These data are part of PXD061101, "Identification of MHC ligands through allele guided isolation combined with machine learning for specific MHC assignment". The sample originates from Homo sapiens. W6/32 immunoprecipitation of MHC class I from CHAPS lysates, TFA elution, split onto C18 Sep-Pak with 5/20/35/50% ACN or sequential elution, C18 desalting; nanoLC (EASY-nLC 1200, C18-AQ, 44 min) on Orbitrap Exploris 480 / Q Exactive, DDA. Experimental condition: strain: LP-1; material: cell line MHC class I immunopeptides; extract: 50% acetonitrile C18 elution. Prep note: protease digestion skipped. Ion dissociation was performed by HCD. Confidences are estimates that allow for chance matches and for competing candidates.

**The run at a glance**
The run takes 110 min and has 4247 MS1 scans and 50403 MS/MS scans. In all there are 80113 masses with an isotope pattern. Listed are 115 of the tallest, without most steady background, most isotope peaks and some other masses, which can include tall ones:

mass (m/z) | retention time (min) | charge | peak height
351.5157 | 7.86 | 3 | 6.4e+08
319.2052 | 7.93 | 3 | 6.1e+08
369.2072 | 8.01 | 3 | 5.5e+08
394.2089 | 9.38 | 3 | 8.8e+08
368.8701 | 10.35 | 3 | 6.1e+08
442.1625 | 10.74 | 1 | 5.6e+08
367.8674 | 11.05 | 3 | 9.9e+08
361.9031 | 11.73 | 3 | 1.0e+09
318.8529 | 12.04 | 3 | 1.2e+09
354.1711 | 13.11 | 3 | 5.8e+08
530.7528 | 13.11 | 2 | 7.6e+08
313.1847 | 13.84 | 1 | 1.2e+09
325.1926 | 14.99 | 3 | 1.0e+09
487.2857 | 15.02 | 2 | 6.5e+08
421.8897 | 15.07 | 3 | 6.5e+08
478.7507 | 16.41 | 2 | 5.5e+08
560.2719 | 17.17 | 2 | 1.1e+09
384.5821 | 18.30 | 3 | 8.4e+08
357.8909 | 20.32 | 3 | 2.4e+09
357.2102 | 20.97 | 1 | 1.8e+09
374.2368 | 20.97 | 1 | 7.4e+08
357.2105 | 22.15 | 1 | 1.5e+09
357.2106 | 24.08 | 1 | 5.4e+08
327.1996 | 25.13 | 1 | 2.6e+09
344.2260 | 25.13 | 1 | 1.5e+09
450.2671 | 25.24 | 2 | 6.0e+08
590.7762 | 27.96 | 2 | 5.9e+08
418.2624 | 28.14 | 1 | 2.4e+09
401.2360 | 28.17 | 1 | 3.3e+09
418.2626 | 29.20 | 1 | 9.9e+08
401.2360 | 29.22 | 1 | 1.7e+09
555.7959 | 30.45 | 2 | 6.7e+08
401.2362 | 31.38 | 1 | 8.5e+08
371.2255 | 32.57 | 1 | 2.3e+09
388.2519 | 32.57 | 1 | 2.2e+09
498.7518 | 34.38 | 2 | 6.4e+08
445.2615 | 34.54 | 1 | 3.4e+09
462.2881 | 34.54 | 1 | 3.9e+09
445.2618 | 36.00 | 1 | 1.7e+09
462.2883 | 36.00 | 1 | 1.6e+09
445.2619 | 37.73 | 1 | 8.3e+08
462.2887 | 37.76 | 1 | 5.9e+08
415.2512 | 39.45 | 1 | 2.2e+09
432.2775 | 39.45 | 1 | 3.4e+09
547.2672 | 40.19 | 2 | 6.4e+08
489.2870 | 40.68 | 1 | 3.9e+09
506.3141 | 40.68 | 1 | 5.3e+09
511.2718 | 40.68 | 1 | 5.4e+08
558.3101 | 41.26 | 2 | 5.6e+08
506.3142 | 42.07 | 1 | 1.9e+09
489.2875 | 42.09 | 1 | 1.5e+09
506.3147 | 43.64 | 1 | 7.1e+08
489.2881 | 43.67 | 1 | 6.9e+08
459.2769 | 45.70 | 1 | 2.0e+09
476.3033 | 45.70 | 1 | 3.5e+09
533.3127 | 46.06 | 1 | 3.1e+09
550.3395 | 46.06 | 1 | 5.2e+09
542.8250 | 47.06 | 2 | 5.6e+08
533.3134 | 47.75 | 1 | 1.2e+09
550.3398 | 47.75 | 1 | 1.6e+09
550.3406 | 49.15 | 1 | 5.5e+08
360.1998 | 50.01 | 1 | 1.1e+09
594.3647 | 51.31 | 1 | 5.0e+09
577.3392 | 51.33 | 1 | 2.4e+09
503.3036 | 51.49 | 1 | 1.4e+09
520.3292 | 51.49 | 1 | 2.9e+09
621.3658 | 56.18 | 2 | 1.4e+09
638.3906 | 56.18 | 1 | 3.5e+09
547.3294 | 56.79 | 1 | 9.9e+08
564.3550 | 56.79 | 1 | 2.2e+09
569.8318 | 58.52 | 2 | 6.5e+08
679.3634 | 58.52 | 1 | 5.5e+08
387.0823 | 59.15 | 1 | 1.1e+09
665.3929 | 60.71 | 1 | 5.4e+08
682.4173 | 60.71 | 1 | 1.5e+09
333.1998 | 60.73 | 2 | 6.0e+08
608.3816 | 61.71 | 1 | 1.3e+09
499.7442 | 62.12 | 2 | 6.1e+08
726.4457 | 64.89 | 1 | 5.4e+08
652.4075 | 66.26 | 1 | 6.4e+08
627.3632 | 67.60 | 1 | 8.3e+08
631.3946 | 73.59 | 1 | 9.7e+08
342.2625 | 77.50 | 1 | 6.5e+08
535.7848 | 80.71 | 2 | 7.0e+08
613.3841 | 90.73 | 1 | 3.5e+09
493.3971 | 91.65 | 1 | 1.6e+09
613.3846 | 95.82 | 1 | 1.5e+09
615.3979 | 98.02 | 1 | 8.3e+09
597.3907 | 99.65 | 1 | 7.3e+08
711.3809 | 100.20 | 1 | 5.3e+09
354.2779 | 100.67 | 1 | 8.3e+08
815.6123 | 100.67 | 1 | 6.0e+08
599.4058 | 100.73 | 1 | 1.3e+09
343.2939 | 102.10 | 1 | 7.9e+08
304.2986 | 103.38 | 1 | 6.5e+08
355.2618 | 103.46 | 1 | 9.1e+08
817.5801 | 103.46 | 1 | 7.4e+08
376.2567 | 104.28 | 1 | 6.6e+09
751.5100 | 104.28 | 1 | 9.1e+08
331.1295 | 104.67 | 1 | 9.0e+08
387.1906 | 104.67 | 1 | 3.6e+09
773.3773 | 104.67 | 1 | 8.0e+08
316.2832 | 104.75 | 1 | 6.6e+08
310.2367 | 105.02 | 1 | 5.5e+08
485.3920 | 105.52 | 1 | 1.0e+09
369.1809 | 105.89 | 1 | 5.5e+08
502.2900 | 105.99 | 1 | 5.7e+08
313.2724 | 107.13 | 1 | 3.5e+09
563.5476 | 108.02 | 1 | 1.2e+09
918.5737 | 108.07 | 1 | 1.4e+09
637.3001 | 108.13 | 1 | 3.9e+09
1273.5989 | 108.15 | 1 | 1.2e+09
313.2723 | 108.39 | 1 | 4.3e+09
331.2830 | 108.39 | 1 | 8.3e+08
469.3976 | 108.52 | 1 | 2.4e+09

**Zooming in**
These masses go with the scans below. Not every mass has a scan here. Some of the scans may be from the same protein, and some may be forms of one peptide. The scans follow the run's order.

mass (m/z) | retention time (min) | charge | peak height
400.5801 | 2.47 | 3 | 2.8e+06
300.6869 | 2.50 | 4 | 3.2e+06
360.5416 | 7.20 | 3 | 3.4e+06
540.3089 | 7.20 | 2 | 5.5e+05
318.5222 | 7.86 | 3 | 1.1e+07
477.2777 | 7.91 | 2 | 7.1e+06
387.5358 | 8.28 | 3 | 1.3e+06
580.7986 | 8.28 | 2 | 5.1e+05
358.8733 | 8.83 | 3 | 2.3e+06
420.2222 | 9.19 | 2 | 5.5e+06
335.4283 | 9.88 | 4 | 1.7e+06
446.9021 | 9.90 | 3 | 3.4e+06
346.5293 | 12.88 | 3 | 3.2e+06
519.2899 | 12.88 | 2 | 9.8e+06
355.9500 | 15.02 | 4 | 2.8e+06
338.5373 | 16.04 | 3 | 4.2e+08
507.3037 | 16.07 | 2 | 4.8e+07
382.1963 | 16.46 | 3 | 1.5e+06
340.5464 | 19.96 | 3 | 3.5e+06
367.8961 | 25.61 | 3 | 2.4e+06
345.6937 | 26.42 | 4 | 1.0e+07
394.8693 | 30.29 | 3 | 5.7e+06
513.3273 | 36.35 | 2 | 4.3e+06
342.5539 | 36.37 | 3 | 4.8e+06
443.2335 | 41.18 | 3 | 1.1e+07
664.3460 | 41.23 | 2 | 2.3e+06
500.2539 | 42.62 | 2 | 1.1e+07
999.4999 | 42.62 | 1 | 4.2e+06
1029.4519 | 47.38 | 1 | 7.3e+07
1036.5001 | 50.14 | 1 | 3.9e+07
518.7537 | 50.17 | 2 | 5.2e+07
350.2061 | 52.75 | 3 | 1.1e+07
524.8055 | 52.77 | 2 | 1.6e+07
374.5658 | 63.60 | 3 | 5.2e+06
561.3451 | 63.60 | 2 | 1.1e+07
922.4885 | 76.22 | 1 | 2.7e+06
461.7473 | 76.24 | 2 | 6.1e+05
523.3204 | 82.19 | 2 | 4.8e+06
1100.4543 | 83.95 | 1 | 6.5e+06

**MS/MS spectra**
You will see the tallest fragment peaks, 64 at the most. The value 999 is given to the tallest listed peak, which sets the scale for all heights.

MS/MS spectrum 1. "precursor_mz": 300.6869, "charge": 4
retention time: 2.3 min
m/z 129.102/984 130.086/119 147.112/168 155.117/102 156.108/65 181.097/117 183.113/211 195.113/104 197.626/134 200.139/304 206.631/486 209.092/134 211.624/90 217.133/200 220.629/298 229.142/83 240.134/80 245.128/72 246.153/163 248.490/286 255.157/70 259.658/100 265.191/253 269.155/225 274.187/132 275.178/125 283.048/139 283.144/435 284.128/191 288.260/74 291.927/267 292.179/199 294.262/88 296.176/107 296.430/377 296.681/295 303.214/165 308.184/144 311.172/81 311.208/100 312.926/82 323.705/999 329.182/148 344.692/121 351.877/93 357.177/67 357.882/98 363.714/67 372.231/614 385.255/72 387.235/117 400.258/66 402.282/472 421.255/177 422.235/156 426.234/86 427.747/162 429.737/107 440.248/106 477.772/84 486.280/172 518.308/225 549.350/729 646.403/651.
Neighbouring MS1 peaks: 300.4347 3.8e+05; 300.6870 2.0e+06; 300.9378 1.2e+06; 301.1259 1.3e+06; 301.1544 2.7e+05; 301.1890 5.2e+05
Best hit: KAKEPPFVRK (almost certain)
Ions assigned:
y5(2+) 323.705
y1-H2O 129.102
y4 549.350
y5 646.403
y6(2+) 372.231
y3 402.282
precursor-NH3(4+) 296.430
b2 200.139
b4-NH3(2+) 220.629
precursor-NH3(4+) isotope 296.681
y6(3+) 248.490
b5-NH3(2+) 269.155
b9-H2O(2+) 518.308
b2-NH3 183.113
int. PF-CO 217.133
y1 147.112
y2 303.214
y7-H2O(2+) 427.747
int. AKE 329.182
y4(2+) 275.178
y1-NH3 130.086
b4-NH3 440.248
int. PP 195.113
b3-NH3 311.208
y9(3+) 357.882
b9(3+) 351.877
int. AKEP 426.234
b4(2+) 229.142
int. AKE-H2O 311.172
int. PF 245.128
y3-NH3 385.255
b3-NH3(2+) 156.108

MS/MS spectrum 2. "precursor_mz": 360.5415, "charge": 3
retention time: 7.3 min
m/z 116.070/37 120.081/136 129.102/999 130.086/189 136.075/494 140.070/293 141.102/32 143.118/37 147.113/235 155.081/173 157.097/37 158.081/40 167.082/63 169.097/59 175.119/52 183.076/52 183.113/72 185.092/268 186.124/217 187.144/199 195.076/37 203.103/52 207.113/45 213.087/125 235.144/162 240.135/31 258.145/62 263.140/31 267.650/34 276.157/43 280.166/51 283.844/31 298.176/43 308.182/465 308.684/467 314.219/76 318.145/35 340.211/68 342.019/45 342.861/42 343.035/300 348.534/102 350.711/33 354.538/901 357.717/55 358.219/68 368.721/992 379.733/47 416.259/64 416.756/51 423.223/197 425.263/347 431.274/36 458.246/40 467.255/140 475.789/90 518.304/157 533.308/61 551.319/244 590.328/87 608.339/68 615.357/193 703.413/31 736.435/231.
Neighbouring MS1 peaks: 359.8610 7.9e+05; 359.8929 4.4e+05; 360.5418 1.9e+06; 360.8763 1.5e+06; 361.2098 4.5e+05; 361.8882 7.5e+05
Best hit: ETIGKKFEK (almost certain)
Ions assigned:
y1-H2O 129.102
y6(2+) 368.721
precursor-H2O(3+) 354.538
y7(2+) 425.263
y4 551.319
y1 147.113
y6 736.435
int. GK 186.124
y3 423.223
y1-NH3 130.086
b8(2+) 467.255
immonium F 120.081
b2-H2O 213.087
y8(2+) 475.789
int. GKK 314.219
y5(2+) 340.211
y7-H2O(2+) 416.259
y2-H2O 258.145
y4-H2O 533.308
a2 203.103
y2 276.157
b8-H2O(2+) 458.246
y4-NH3(2+) 267.650
y7(3+) 283.844

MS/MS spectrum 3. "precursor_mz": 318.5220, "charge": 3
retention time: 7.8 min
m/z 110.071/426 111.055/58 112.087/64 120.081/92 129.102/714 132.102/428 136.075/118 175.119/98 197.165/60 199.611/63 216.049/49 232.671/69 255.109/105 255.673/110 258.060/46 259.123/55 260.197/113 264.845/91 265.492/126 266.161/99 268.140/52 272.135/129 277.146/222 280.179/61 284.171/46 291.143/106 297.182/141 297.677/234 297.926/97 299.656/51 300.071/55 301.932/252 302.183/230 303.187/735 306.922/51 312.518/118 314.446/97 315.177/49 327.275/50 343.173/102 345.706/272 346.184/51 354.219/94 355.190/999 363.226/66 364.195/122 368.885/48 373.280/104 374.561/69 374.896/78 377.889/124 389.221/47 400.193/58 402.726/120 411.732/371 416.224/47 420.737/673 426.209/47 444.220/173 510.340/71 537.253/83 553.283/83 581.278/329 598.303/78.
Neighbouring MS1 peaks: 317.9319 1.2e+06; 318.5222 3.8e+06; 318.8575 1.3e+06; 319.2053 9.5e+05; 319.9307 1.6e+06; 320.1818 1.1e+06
Best hit: DRATHKLL (almost certain)
Ions assigned:
b6(2+) 355.190
y1 132.102
immonium H 110.071
b7(2+) 411.732
b5 581.278
b4 444.220
b2 272.135
b7-H2O(2+) 402.726
precursor-H2O(3+) 312.518
y4(2+) 255.673
b5(2+) 291.143
b2-NH3 255.109
y3 373.280
b3 343.173
a5 553.283
y4 510.340
immonium R-NH3 112.087
y7(3+) 280.179
b6-H2O(2+) 346.184
a3 315.177
a4 416.224
b4-H2O 426.209

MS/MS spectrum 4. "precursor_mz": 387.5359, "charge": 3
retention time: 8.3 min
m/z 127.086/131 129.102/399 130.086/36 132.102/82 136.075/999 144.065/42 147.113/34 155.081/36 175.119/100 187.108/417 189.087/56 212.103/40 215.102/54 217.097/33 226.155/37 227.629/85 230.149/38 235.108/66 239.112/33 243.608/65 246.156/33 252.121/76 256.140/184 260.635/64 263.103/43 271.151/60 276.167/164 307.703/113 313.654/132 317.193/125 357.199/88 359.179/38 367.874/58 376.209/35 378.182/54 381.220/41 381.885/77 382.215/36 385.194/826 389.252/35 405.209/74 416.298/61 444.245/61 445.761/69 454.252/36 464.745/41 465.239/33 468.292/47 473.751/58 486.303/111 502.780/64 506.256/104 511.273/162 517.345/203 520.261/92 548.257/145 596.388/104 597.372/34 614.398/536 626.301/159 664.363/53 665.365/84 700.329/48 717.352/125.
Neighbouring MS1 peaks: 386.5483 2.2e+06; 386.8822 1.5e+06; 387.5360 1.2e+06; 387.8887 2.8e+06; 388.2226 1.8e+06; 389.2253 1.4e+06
Best hit: DVKTPNTETR (almost certain)
Ions assigned:
a2 187.108
y2 276.167
y6 717.352
y4 506.256
y1 175.119
y3 405.209
b4 444.245
b5(2+) 271.151
y8(2+) 473.751
b2 215.102
y6-NH3 700.329
y8-H2O(2+) 464.745
y6(2+) 359.179
y8-NH3(2+) 465.239
Probably mixed in: RNNYPTIRK, charge 3, m/z 387.89; its peaks: y1 147.113, b3 385.194, y3 416.298, y4 517.345, b4 548.257, y5 614.398

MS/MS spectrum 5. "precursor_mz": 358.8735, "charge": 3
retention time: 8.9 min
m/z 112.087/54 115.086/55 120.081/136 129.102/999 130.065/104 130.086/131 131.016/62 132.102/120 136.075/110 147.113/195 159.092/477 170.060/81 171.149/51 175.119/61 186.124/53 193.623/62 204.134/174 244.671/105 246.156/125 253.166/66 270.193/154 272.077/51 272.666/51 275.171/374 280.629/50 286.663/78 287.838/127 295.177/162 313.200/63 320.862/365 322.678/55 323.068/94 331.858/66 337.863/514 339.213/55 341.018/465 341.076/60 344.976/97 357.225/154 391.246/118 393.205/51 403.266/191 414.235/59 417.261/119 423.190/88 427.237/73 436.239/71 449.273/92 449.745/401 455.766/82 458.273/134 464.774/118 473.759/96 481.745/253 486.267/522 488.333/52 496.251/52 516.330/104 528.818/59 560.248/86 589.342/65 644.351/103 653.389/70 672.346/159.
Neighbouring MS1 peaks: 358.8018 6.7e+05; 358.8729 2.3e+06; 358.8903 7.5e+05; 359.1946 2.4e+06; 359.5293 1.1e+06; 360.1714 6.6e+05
Best hit: RLSEWKAGK (almost certain)
Ions assigned:
y1-H2O 129.102
b4 486.267
immonium W 159.092
y3 275.171
y1 147.113
y4 403.266
y2 204.134
y5(2+) 295.177
b5 672.346
b2 270.193
b3 357.225
a4 458.273
y1-NH3 130.086
a5 644.351
y5-NH3(2+) 286.663
b7-H2O(2+) 427.237
b7(2+) 436.239
b2-NH3 253.166
y5 589.342
y4-NH3(2+) 193.623
b3-H2O 339.213
immonium R-NH3 112.087
y2-H2O 186.124

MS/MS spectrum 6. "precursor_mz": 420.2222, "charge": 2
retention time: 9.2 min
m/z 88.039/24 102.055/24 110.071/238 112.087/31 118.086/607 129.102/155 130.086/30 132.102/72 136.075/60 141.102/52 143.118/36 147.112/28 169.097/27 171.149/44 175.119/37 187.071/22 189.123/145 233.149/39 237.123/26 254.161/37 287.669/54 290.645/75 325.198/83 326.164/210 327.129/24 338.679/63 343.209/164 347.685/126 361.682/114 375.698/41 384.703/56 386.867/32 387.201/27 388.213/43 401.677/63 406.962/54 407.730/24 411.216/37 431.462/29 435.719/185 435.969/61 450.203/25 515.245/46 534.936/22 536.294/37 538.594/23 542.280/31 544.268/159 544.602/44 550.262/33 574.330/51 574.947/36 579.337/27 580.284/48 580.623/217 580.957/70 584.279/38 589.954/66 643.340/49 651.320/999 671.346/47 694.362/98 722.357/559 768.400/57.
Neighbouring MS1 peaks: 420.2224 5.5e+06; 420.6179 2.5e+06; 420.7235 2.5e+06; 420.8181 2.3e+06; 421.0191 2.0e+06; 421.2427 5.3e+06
Best hit: APRPGGDAV (almost certain)
Ions assigned:
b7 651.320
y1 118.086
b8 722.357
b7(2+) 326.164
y2 189.123
b8(2+) 361.682
a8 694.362
b3 325.198
y8 768.400
y8(2+) 384.703
a2 141.102
int. PRPGGD 580.284
y7 671.346
y6 515.245
y8-H2O(2+) 375.698
b6 536.294
int. PR 254.161
precursor-H2O(2+) 411.216
immonium R-NH3 112.087
b2 169.097
int. PGGD 327.129
immonium D 88.039
int. DA 187.071

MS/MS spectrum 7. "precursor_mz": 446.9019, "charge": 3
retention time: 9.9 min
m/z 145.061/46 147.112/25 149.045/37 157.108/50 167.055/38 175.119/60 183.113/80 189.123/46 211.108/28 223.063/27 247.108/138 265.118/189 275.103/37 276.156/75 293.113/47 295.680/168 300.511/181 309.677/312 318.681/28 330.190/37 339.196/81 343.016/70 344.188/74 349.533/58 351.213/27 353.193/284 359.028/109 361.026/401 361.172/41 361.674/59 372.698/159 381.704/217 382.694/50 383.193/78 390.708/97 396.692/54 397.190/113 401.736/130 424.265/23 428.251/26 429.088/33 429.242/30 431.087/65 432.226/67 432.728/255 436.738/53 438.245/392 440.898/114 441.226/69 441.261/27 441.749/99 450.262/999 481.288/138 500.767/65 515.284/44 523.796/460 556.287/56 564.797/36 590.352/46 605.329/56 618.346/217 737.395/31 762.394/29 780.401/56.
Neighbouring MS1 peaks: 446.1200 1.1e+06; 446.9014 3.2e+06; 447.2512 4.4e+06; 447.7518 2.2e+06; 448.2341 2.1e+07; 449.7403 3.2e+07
Best hit: EYFPTKNRQR (almost certain)
Ions assigned:
y7(2+) 450.262
y8(2+) 523.796
a2 265.118
y7(3+) 300.511
y6(2+) 401.736
precursor-H2O(3+) 440.898
y7-NH3(2+) 441.749
precursor-NH3(3+) 441.226
y1 175.119
y8(3+) 349.533
y9(2+) 605.329
y1-H2O 157.108
b2 293.113
y8-NH3(2+) 515.284
b2-H2O 275.103
y5(2+) 351.213
y7-H2O(2+) 441.261
Probably mixed in: RPAVGHSGL, charge 2, m/z 447.25; its peaks: y2 189.123, y3 276.156, b4 424.265, b5 481.288, b6 618.346, y8 737.395

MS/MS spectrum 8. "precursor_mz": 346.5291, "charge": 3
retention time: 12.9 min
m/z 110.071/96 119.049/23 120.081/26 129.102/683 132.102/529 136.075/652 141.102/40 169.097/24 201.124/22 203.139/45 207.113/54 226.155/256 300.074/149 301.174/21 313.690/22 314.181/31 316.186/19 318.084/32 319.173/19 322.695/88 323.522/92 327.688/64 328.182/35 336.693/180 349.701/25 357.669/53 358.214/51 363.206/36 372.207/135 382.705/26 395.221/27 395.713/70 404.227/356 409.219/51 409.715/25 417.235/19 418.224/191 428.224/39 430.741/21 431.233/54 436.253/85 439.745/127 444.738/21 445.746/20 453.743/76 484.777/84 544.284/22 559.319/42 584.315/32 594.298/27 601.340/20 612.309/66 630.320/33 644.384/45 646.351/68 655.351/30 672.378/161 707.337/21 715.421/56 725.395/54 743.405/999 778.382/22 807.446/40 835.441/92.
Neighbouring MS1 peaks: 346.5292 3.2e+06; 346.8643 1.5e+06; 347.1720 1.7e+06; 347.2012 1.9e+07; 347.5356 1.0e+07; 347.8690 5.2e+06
Best hit: KTRQSAYAL (almost certain)
Ions assigned:
immonium Y 136.075
y1 132.102
b7(2+) 418.224
b6(2+) 336.693
b6 672.378
b7 835.441
b8(2+) 453.743
y7-H2O(2+) 395.713
b6-H2O(2+) 327.688
b7-H2O(2+) 409.219
a6 644.384
y2 203.139
a7 807.446
b6-NH3(2+) 328.182
b5-NH3 584.315
b6-NH3 655.351
b7-NH3(2+) 409.715
b8-H2O(2+) 444.738
b5(2+) 301.174
b5 601.340
Probably mixed in: APKPSSRPSL, charge 3, m/z 347.20; its peaks: b2 169.097, y3 316.186, y5 559.319, y6 646.351, y7 743.405

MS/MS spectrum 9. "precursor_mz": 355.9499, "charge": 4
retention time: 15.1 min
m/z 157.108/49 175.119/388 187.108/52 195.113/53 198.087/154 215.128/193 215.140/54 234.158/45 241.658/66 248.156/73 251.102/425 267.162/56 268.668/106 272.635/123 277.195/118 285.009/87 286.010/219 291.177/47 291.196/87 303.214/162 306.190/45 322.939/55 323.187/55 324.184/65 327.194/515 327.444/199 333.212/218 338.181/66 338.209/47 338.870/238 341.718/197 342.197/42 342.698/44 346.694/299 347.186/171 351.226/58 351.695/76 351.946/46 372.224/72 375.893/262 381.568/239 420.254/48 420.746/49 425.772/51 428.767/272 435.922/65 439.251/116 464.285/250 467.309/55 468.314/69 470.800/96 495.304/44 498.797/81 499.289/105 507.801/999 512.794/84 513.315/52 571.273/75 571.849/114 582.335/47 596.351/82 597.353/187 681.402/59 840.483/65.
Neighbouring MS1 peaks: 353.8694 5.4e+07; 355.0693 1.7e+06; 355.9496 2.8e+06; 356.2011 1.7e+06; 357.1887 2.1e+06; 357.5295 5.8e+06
Best hit: DYKSALRFHKR (almost certain)
Ions assigned:
y8(2+) 507.801
y10(4+) 327.194
a2 251.102
y1 175.119
y6(2+) 428.767
y7(2+) 464.285
y9(3+) 381.568
y8(3+) 338.870
y10(4+) isotope 327.444
y2 303.214
y9(2+) 571.849
y8-NH3(2+) 499.289
y8-H2O(2+) 498.797
precursor-NH3(4+) 351.695
y5(2+) 372.224
y10(3+) 435.922
y1-H2O 157.108
y6-NH3(2+) 420.254
precursor-NH3(4+) isotope 351.946

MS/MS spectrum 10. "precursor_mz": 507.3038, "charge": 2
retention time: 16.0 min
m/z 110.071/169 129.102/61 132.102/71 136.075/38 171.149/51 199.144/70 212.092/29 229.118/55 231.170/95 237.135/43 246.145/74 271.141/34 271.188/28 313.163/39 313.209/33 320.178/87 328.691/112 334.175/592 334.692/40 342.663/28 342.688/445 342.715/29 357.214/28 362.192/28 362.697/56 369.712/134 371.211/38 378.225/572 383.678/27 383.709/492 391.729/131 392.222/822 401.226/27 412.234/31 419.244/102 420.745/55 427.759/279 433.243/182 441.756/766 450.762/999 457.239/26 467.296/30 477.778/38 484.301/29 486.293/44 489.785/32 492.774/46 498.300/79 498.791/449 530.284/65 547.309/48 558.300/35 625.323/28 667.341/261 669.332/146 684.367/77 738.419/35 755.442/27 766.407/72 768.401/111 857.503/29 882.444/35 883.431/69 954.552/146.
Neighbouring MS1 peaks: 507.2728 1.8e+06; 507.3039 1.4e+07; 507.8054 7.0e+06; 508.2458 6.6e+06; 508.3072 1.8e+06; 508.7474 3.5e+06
Best hit: RRYAHVVL (almost certain)
Ions assigned:
b6(2+) 392.222
b7(2+) 441.756
b5-NH3(2+) 334.175
b6-NH3(2+) 383.709
precursor-NH3(2+) 498.791
b5(2+) 342.688
b5-NH3 667.341
b7-NH3(2+) 433.243
immonium H 110.071
y2 231.170
precursor-H2O(2+) 498.300
b5 684.367
b6-NH3 766.407
y1 132.102
int. VV 199.144
b4-NH3 530.284
int. VV-CO 171.149
b4 547.309
int. HV 237.135
immonium Y 136.075
b2 313.209
y4 467.296
y7 857.503

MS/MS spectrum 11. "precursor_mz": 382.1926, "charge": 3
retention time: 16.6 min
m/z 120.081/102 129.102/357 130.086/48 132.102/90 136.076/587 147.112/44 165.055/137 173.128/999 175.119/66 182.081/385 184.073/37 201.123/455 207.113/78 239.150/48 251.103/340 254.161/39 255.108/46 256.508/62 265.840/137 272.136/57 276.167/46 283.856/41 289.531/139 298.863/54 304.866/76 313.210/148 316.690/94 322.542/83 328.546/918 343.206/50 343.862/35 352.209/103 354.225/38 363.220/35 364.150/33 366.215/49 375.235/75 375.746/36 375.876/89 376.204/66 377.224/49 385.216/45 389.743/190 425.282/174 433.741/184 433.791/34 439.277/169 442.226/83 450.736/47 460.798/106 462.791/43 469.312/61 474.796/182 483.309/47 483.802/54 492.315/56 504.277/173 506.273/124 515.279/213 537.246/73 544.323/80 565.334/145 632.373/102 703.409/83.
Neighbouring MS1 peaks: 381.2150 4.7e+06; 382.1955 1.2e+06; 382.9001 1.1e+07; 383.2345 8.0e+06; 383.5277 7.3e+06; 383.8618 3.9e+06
Best hit: DYYAKEVTR (almost certain)
Ions assigned:
immonium Y 136.076
a2 251.103
y7(2+) 433.741
y4 504.277
y6(2+) 352.209
y5 632.373
y5(2+) 316.690
y6 703.409
y3 375.235
y1 175.119
y6-H2O(2+) 343.206
y2 276.167

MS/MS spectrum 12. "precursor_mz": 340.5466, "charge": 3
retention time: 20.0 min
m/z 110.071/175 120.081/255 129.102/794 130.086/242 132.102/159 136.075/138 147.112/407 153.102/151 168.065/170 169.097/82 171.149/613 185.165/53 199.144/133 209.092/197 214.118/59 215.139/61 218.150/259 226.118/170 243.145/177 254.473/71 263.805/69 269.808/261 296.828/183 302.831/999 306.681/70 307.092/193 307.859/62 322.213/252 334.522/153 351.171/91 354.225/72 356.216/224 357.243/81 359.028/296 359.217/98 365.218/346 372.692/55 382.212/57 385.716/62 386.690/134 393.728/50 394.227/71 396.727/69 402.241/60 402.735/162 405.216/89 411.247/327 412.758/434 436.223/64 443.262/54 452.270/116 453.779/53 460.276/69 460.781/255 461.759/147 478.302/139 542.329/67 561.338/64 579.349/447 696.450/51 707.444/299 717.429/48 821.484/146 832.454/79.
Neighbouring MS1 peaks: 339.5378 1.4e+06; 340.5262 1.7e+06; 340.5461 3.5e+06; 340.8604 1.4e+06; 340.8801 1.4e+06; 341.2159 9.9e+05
Best hit: VVNKTIFAK (almost certain)
Ions assigned:
y1-H2O 129.102
a2 171.149
y5 579.349
y1 147.112
y3 365.218
y7(2+) 411.247
y6 707.444
y2 218.150
immonium F 120.081
y8(2+) 460.781
y1-NH3 130.086
y7-NH3(2+) 402.735
y7 821.484
y4 478.302
b2 199.144
y8-NH3(2+) 452.270
y6(2+) 354.225
b5 542.329
y5-H2O 561.338
y7-H2O(2+) 402.241
int. VNKT 443.262

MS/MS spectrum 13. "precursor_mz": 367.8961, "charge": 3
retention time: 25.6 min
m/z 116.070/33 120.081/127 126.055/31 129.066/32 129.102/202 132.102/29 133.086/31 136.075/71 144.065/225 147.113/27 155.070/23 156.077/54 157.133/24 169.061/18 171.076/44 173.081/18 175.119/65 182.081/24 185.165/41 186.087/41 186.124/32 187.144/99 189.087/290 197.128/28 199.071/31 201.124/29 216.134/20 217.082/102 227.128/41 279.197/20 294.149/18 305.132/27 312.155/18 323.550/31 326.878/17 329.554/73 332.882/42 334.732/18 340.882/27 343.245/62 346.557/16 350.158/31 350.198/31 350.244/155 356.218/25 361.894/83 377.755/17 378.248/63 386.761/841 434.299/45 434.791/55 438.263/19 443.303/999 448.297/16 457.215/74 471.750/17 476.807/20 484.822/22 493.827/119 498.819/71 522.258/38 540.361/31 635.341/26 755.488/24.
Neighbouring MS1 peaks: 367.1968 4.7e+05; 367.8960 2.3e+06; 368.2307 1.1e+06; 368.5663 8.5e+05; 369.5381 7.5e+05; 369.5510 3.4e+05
Best hit: DTISKIRLR (almost certain)
Ions assigned:
y7(2+) 443.303
y6(2+) 386.761
a2 189.087
y8(2+) 493.827
b2 217.082
precursor-H2O(3+) 361.894
y8(3+) 329.554
y1 175.119
y6-NH3(2+) 378.248
y5(2+) 343.245
y7-NH3(2+) 434.791
y7-H2O(2+) 434.299
b2-H2O 199.071
y4-NH3 540.361
int. IS 201.124
y6-NH3 755.488
y8-H2O(2+) 484.822
y4(2+) 279.197
int. SK 216.134
b3-H2O 312.155
y5-NH3(2+) 334.732
y6-H2O(2+) 377.755

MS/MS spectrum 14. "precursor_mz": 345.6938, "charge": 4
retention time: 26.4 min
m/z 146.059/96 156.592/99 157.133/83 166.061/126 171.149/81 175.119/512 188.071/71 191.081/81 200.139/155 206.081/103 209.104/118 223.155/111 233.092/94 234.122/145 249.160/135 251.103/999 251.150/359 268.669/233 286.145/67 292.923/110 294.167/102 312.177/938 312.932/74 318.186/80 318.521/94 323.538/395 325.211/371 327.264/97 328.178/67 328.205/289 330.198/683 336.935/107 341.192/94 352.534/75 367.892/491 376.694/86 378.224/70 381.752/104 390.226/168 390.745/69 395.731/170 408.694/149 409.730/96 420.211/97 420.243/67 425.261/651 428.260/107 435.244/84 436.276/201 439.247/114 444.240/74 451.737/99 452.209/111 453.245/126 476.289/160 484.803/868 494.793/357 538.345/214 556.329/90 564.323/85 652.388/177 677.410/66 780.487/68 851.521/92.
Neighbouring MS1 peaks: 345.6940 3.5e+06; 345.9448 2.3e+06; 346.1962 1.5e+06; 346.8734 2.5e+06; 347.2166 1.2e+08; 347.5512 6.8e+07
Best hit: DYLHAKNIIHR (almost certain)
Ions assigned:
a2 251.103
y2 312.177
y8(3+) 330.198
y3 425.261
y1 175.119
y9(3+) 367.892
int. LH 251.150
y8(2+) 494.793
y4 538.345
y5 652.388
int. AK 200.139
int. HA 209.104
int. LH-CO 223.155
y2-H2O 294.167
y2(2+) 156.592
precursor-H2O(4+) 341.192
y7 851.521
y5-NH3(2+) 318.186
y6(2+) 390.745
y6 780.487

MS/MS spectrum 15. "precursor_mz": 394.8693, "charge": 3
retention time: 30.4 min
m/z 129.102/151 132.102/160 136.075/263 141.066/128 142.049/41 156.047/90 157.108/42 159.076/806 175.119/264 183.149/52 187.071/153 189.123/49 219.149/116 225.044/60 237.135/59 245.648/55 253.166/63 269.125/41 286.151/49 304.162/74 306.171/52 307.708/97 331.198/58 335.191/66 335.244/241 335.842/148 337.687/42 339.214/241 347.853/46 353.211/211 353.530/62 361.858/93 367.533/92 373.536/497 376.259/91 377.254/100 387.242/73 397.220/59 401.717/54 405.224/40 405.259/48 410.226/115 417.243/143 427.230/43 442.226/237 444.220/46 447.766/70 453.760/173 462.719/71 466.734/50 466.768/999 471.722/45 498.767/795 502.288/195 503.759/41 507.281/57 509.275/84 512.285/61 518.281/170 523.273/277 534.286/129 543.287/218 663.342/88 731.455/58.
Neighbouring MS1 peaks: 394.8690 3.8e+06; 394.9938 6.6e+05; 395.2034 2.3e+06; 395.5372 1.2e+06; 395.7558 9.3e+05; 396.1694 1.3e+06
Best hit: DALRYM(ox)IER (almost certain)
Ions assigned:
y7-CH4SO(2+) 466.768
a2 159.076
y7(2+) 498.767
precursor-CH4SO(3+) 373.536
y1 175.119
immonium Y 136.075
y6(2+) 442.226
y8-CH4SO(2+) 502.288
b2 187.071
y3 417.243
y8(2+) 534.286
y6-CH4SO(2+) 410.226
y5-CH4SO 663.342
y2 304.162
y2-H2O 286.151
y1-H2O 157.108

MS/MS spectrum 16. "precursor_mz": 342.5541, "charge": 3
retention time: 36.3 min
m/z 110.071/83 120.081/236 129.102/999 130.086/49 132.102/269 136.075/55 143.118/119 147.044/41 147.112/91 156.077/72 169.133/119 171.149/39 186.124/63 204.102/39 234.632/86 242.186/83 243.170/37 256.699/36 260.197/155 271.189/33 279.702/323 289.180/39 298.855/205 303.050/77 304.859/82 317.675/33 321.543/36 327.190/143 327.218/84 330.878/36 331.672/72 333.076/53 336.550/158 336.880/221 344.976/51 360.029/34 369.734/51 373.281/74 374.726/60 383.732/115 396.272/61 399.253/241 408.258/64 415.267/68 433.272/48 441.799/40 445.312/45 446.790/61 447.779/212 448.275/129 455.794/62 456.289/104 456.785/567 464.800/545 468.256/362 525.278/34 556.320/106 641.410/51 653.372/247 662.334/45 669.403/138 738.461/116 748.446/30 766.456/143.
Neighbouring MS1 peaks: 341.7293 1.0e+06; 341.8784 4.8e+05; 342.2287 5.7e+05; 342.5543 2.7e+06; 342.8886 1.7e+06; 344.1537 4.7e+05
Best hit: PVRDGKIKL (almost certain)
Ions assigned:
y8(2+) 464.800
b4 468.256
y5(2+) 279.702
y1 132.102
b6 653.372
precursor-NH3(3+) 336.880
b8(2+) 447.779
precursor-H2O(3+) 336.550
y2 260.197
b6(2+) 327.190
b7 766.456
a2 169.133
a7 738.461
b7(2+) 383.732
y8-NH3(2+) 456.289
b4(2+) 234.632
y2-H2O 242.186
y3 373.281
y7(2+) 415.267
int. GK 186.124
y8-H2O(2+) 455.794
b7-H2O(2+) 374.726
y2-NH3 243.170
b5 525.278
y5-NH3(2+) 271.189
b7-H2O 748.446

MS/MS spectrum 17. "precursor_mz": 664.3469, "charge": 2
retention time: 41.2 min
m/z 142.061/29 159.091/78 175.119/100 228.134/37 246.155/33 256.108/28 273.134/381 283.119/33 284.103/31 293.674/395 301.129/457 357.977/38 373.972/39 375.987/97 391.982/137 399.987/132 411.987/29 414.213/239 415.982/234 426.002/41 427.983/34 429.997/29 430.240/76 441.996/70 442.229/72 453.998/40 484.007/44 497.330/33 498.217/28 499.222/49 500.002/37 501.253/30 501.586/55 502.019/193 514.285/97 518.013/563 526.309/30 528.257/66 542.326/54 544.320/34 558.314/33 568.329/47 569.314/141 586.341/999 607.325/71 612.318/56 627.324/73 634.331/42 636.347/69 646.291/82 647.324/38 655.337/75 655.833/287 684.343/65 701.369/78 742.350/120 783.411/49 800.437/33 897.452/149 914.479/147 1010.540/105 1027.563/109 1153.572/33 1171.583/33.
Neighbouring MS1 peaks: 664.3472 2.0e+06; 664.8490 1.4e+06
Best hit: NWINVDPSRAR (almost certain)
Ions assigned:
y5 586.341
b2 301.129
y5(2+) 293.674
a2 273.134
precursor-NH3(2+) 655.833
b3 414.213
y8-NH3 897.452
y8 914.479
y5-NH3 569.314
b6 742.350
y9 1027.563
y9-NH3 1010.540
y1 175.119
y9(2+) 514.285
y6 701.369
immonium W 159.091
precursor-H2O(2+) 655.337
b5 627.324
int. INVD 442.229
y10(2+) 607.325
b4 528.257
y6-NH3 684.343
y7-NH3 783.411
y5-H2O 568.329
int. IN 228.134
b2-H2O 283.119
b10 1153.572
y7 800.437
y2 246.155
b2-NH3 284.103

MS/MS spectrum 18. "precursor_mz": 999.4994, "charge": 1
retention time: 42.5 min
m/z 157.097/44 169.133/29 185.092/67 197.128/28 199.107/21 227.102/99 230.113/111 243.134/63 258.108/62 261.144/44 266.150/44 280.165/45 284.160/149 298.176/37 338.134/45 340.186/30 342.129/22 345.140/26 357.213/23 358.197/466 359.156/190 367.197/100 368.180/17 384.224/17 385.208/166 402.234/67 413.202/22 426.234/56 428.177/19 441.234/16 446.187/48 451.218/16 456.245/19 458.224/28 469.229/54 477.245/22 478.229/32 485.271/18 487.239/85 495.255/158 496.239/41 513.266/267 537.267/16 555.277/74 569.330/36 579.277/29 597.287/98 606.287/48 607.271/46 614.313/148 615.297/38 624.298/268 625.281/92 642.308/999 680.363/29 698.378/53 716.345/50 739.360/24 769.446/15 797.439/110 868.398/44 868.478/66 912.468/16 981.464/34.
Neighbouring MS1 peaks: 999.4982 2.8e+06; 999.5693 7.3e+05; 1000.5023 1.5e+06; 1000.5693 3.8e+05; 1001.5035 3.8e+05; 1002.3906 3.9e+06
Best hit: SPVTQEPEL (almost certain)
Ions assigned:
b6 642.308
y3 358.197
b6-H2O 624.298
b5 513.266
int. TQE 359.156
b4 385.208
b5-H2O 495.255
b3 284.160
a6 614.313
int. TQ 230.113
b4-H2O 367.197
int. EP 227.102
y5-H2O 597.287
b6-NH3 625.281
y4 487.239
int. PVTQE 555.277
b2 185.092
y2-H2O 243.134
int. QE 258.108
int. PVTQ 426.234
y4-H2O 469.229
y6 716.345
int. PVT-H2O 280.165
y2 261.144
a2 157.097
b8 868.398
b5-NH3 496.239
y5 615.297
int. PVT 298.176
y3-H2O 340.186
int. PV-CO 169.133
int. VTQE 458.224
int. PV 197.128
b7 739.360
a4 357.213
int. EP-CO 199.107
a5 485.271
y8 912.468

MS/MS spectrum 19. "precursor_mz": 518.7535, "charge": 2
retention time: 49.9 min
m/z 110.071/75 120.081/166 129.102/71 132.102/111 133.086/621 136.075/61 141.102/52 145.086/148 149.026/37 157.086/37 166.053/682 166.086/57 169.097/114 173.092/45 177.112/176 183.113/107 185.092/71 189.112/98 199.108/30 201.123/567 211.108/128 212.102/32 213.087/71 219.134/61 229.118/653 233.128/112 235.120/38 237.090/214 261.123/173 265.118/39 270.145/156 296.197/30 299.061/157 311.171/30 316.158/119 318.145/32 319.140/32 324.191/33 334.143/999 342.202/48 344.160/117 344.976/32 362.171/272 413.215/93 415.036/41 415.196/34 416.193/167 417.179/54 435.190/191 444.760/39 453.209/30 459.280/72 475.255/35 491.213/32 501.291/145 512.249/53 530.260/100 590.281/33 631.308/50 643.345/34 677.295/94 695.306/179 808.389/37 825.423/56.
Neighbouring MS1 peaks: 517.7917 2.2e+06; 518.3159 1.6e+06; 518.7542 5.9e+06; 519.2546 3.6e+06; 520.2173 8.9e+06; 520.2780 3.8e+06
Best hit: EVIPYTPAM(ox) (almost certain)
Ions assigned:
y3 334.143
y1 166.053
b2 229.118
a2 201.123
int. PYT 362.171
y2 237.090
y4 435.190
y6 695.306
int. PY 261.123
y3-CH4SO 270.145
b2-H2O 211.108
int. PYT-H2O 344.160
int. PA 169.097
int. PY-CO 233.128
int. PYTPA 530.260
y6-H2O 677.295
immonium Y 136.075
y4-H2O 417.179
int. PA-CO 141.102
y6-CH4SO 631.308
b3 342.202
y2-CH4SO 173.092
int. YT 265.118
y7 808.389
int. IPYT 475.255
b3-H2O 324.191
int. TP 199.108

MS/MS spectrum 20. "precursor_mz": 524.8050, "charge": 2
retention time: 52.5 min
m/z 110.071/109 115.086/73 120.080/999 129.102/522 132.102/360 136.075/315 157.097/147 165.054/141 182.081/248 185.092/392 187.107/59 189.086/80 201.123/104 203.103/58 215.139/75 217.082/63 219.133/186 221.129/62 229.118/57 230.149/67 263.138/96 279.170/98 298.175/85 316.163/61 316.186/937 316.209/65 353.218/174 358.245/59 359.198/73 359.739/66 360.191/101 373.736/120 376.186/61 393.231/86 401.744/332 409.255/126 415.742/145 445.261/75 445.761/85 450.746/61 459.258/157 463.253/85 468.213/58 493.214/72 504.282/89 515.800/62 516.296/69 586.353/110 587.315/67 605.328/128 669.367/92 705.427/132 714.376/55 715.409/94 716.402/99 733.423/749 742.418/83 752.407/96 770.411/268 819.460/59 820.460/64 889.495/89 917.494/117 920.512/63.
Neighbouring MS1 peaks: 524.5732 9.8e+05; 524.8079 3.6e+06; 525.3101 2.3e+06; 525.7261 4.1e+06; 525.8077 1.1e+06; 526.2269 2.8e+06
Best hit: KTKDLFPSL (almost certain)
Ions assigned:
immonium F 120.080
y3 316.186
b6 733.423
int. PS 185.092
y1 132.102
y2 219.133
b8(2+) 459.258
int. PS-CO 157.097
b7(2+) 415.742
a6 705.427
b5 586.353
y2-H2O 201.123
b6-NH3 716.402
b6-H2O 715.409
int. KDLF 504.282
y4 463.253
y3-H2O 298.175
precursor-NH3(2+) 516.296
b2 230.149
y8 920.512
precursor-H2O(2+) 515.800
b8-NH3(2+) 450.746
int. DLF 376.186
y7 819.460
b3 358.245
int. DL 229.118

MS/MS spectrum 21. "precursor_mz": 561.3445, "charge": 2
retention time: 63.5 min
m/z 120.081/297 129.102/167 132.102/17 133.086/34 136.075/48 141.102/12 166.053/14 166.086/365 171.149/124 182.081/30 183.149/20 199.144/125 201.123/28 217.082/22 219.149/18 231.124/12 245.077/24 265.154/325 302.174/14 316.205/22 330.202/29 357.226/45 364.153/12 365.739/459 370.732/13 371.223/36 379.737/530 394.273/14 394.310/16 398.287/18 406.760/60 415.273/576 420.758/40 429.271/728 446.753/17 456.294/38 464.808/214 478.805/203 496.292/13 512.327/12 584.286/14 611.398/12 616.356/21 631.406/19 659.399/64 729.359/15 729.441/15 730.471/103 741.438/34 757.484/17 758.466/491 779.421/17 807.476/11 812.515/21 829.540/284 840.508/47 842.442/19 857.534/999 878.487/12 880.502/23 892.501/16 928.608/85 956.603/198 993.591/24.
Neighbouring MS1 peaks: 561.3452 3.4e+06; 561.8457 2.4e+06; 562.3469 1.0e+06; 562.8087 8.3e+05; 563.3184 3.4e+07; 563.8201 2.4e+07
Best hit: KIRNFVVVF (almost certain)
Ions assigned:
b7 857.534
b7(2+) 429.271
b6(2+) 379.737
b6 758.466
y1 166.086
y2 265.154
immonium F 120.081
a7 829.540
b8(2+) 478.805
b8 956.603
int. VV 199.144
int. VV-CO 171.149
a6 730.471
a8 928.608
b5 659.399
b7-NH3 840.508
b7-NH3(2+) 420.758
b6-NH3(2+) 371.223
b6-NH3 741.438
b5(2+) 330.202
y8 993.591
y7 880.502
a5 631.406
b3 398.287
b6-H2O(2+) 370.732
b4 512.327

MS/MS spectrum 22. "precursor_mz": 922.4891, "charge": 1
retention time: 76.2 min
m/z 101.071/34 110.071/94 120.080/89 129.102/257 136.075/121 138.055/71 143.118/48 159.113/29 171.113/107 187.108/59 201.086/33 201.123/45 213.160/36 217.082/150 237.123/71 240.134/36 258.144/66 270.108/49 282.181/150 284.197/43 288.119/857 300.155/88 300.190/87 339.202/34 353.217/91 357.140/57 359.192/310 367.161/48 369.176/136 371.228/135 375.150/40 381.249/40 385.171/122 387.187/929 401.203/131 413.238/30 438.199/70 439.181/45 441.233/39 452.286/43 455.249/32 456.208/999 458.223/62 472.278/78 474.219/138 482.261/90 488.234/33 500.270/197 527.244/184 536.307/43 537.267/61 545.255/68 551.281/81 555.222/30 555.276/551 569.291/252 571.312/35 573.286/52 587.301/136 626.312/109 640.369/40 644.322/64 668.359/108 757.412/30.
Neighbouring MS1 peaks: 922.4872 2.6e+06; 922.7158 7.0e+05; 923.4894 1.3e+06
Best hit: SEAVISVAF (almost certain)
Ions assigned:
b4 387.187
b3 288.119
a4 359.192
b6-H2O 569.291
b5 500.270
int. VIS-H2O 282.181
b2 217.082
b4-H2O 369.176
b6 587.301
int. AVIS 371.228
b7-H2O 668.359
b5-H2O 482.261
immonium F 120.080
int. EAV 300.155
int. VIS 300.190
a5 472.278
y2 237.123
int. SVA 258.144
y5 536.307
int. AVI 284.197
int. SVA-H2O 240.134
int. EAVI 413.238
b8 757.412

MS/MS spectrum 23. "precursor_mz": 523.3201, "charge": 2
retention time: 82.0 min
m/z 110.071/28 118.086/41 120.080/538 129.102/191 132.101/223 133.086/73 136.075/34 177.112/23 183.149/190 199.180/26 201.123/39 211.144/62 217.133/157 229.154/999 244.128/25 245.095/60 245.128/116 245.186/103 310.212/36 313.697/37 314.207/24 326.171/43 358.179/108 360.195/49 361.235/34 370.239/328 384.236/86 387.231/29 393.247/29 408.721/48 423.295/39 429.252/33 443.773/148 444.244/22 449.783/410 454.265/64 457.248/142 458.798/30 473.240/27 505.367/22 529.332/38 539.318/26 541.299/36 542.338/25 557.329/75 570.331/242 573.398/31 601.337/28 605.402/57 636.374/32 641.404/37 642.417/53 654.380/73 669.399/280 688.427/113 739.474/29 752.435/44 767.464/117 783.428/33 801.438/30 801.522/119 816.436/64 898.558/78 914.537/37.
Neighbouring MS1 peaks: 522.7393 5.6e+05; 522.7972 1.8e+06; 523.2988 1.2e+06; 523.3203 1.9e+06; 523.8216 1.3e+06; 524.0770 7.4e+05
Best hit: FPLDKSLLL (almost certain)
Ions assigned:
immonium F 120.080
y8(2+) 449.783
y1 132.101
a2 217.133
y7 801.522
b2 245.128
y6 688.427
y2 245.186
y8 898.558
int. PLDKSL 654.380
int. PLDK 454.265
int. PLD 326.171
b8 914.537
int. PLDKS 541.299
b7-H2O 783.428
y5 573.398
b7 801.438
b5 601.337
b4 473.240
int. SLL 314.207
int. LDKS 444.244

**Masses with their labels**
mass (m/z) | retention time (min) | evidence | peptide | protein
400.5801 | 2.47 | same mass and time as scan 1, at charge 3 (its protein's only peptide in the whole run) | KAKEPPFVRK | ZC3H4 (rests on one peptide)
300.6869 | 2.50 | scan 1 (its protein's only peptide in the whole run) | KAKEPPFVRK | ZC3H4 (rests on one peptide)
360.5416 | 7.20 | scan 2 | ETIGKKFEK | XRCC5
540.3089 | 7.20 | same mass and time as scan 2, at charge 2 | ETIGKKFEK | XRCC5
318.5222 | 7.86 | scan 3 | DRATHKLL | RLF
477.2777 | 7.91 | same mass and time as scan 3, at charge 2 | DRATHKLL | RLF
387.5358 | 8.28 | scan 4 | DVKTPNTETR | CKAP2
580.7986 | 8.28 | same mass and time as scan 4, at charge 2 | DVKTPNTETR | CKAP2
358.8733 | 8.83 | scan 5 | RLSEWKAGK | CKAP2
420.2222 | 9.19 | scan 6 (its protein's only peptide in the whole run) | APRPGGDAV | REPIN1 (rests on one peptide)
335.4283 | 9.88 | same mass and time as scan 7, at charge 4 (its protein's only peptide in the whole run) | EYFPTKNRQR | CERCAM (rests on one peptide)
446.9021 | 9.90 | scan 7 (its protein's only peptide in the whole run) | EYFPTKNRQR | CERCAM (rests on one peptide)
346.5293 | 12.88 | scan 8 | KTRQSAYAL | IFIH1
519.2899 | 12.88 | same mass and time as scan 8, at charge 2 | KTRQSAYAL | IFIH1
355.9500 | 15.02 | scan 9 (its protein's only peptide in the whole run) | DYKSALRFHKR | PHIP (rests on one peptide)
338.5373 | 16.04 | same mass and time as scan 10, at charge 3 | RRYAHVVL | RPS18
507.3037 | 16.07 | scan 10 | RRYAHVVL | RPS18
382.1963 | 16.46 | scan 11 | DYYAKEVTR | TGFB1
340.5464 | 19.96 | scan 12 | VVNKTIFAK | PSMD12
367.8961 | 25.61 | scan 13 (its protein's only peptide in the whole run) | DTISKIRLR | SMIM19 (rests on one peptide)
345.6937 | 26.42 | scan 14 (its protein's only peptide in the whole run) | DYLHAKNIIHR | ARAF (or a close relative) (rests on one peptide)
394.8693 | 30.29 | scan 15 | DALRYM(ox)IER | KDM5B
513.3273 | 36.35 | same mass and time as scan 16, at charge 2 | PVRDGKIKL | KDM5B
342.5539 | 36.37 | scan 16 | PVRDGKIKL | KDM5B
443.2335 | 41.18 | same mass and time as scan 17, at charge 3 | NWINVDPSRAR | P4HTM
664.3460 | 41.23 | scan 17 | NWINVDPSRAR | P4HTM
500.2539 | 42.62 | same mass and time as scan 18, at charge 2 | SPVTQEPEL | POGZ
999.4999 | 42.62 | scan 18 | SPVTQEPEL | POGZ
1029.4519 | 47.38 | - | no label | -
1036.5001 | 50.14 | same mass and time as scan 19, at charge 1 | EVIPYTPAM(ox) | HMOX1
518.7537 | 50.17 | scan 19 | EVIPYTPAM(ox) | HMOX1
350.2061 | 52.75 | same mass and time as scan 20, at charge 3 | KTKDLFPSL | RLF
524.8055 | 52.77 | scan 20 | KTKDLFPSL | RLF
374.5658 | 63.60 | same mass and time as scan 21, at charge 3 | KIRNFVVVF | IFIH1
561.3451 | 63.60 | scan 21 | KIRNFVVVF | IFIH1
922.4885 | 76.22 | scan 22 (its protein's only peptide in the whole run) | SEAVISVAF | NLE1 (rests on one peptide)
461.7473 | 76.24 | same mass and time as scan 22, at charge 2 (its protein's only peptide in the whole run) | SEAVISVAF | NLE1 (rests on one peptide)
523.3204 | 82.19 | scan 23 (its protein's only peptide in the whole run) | FPLDKSLLL | EXD2 (rests on one peptide)
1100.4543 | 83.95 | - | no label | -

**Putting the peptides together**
- Scans 3 and 20: 2 peptides of Zinc finger protein Rlf (RLF, Q13129). These scans cover residues 989-997 and 1200-1207 of its 1914 residues.
- Scans 4 and 5: 2 peptides of Cytoskeleton-associated protein 2 (CKAP2, Q8WWK9). These scans cover residues 370-378 and 576-585 of its 683 residues.
- Scans 8 and 21: 2 peptides of Interferon-induced helicase C domain-containing protein 1 (IFIH1, Q9BYX4). These scans cover residues 726-734 and 983-991 of its 1025 residues.
- Scans 15 and 16: 2 peptides of Lysine-specific demethylase 5B (KDM5B, Q9UGL1). These scans cover residues 439-447 and 1250-1258 of its 1544 residues.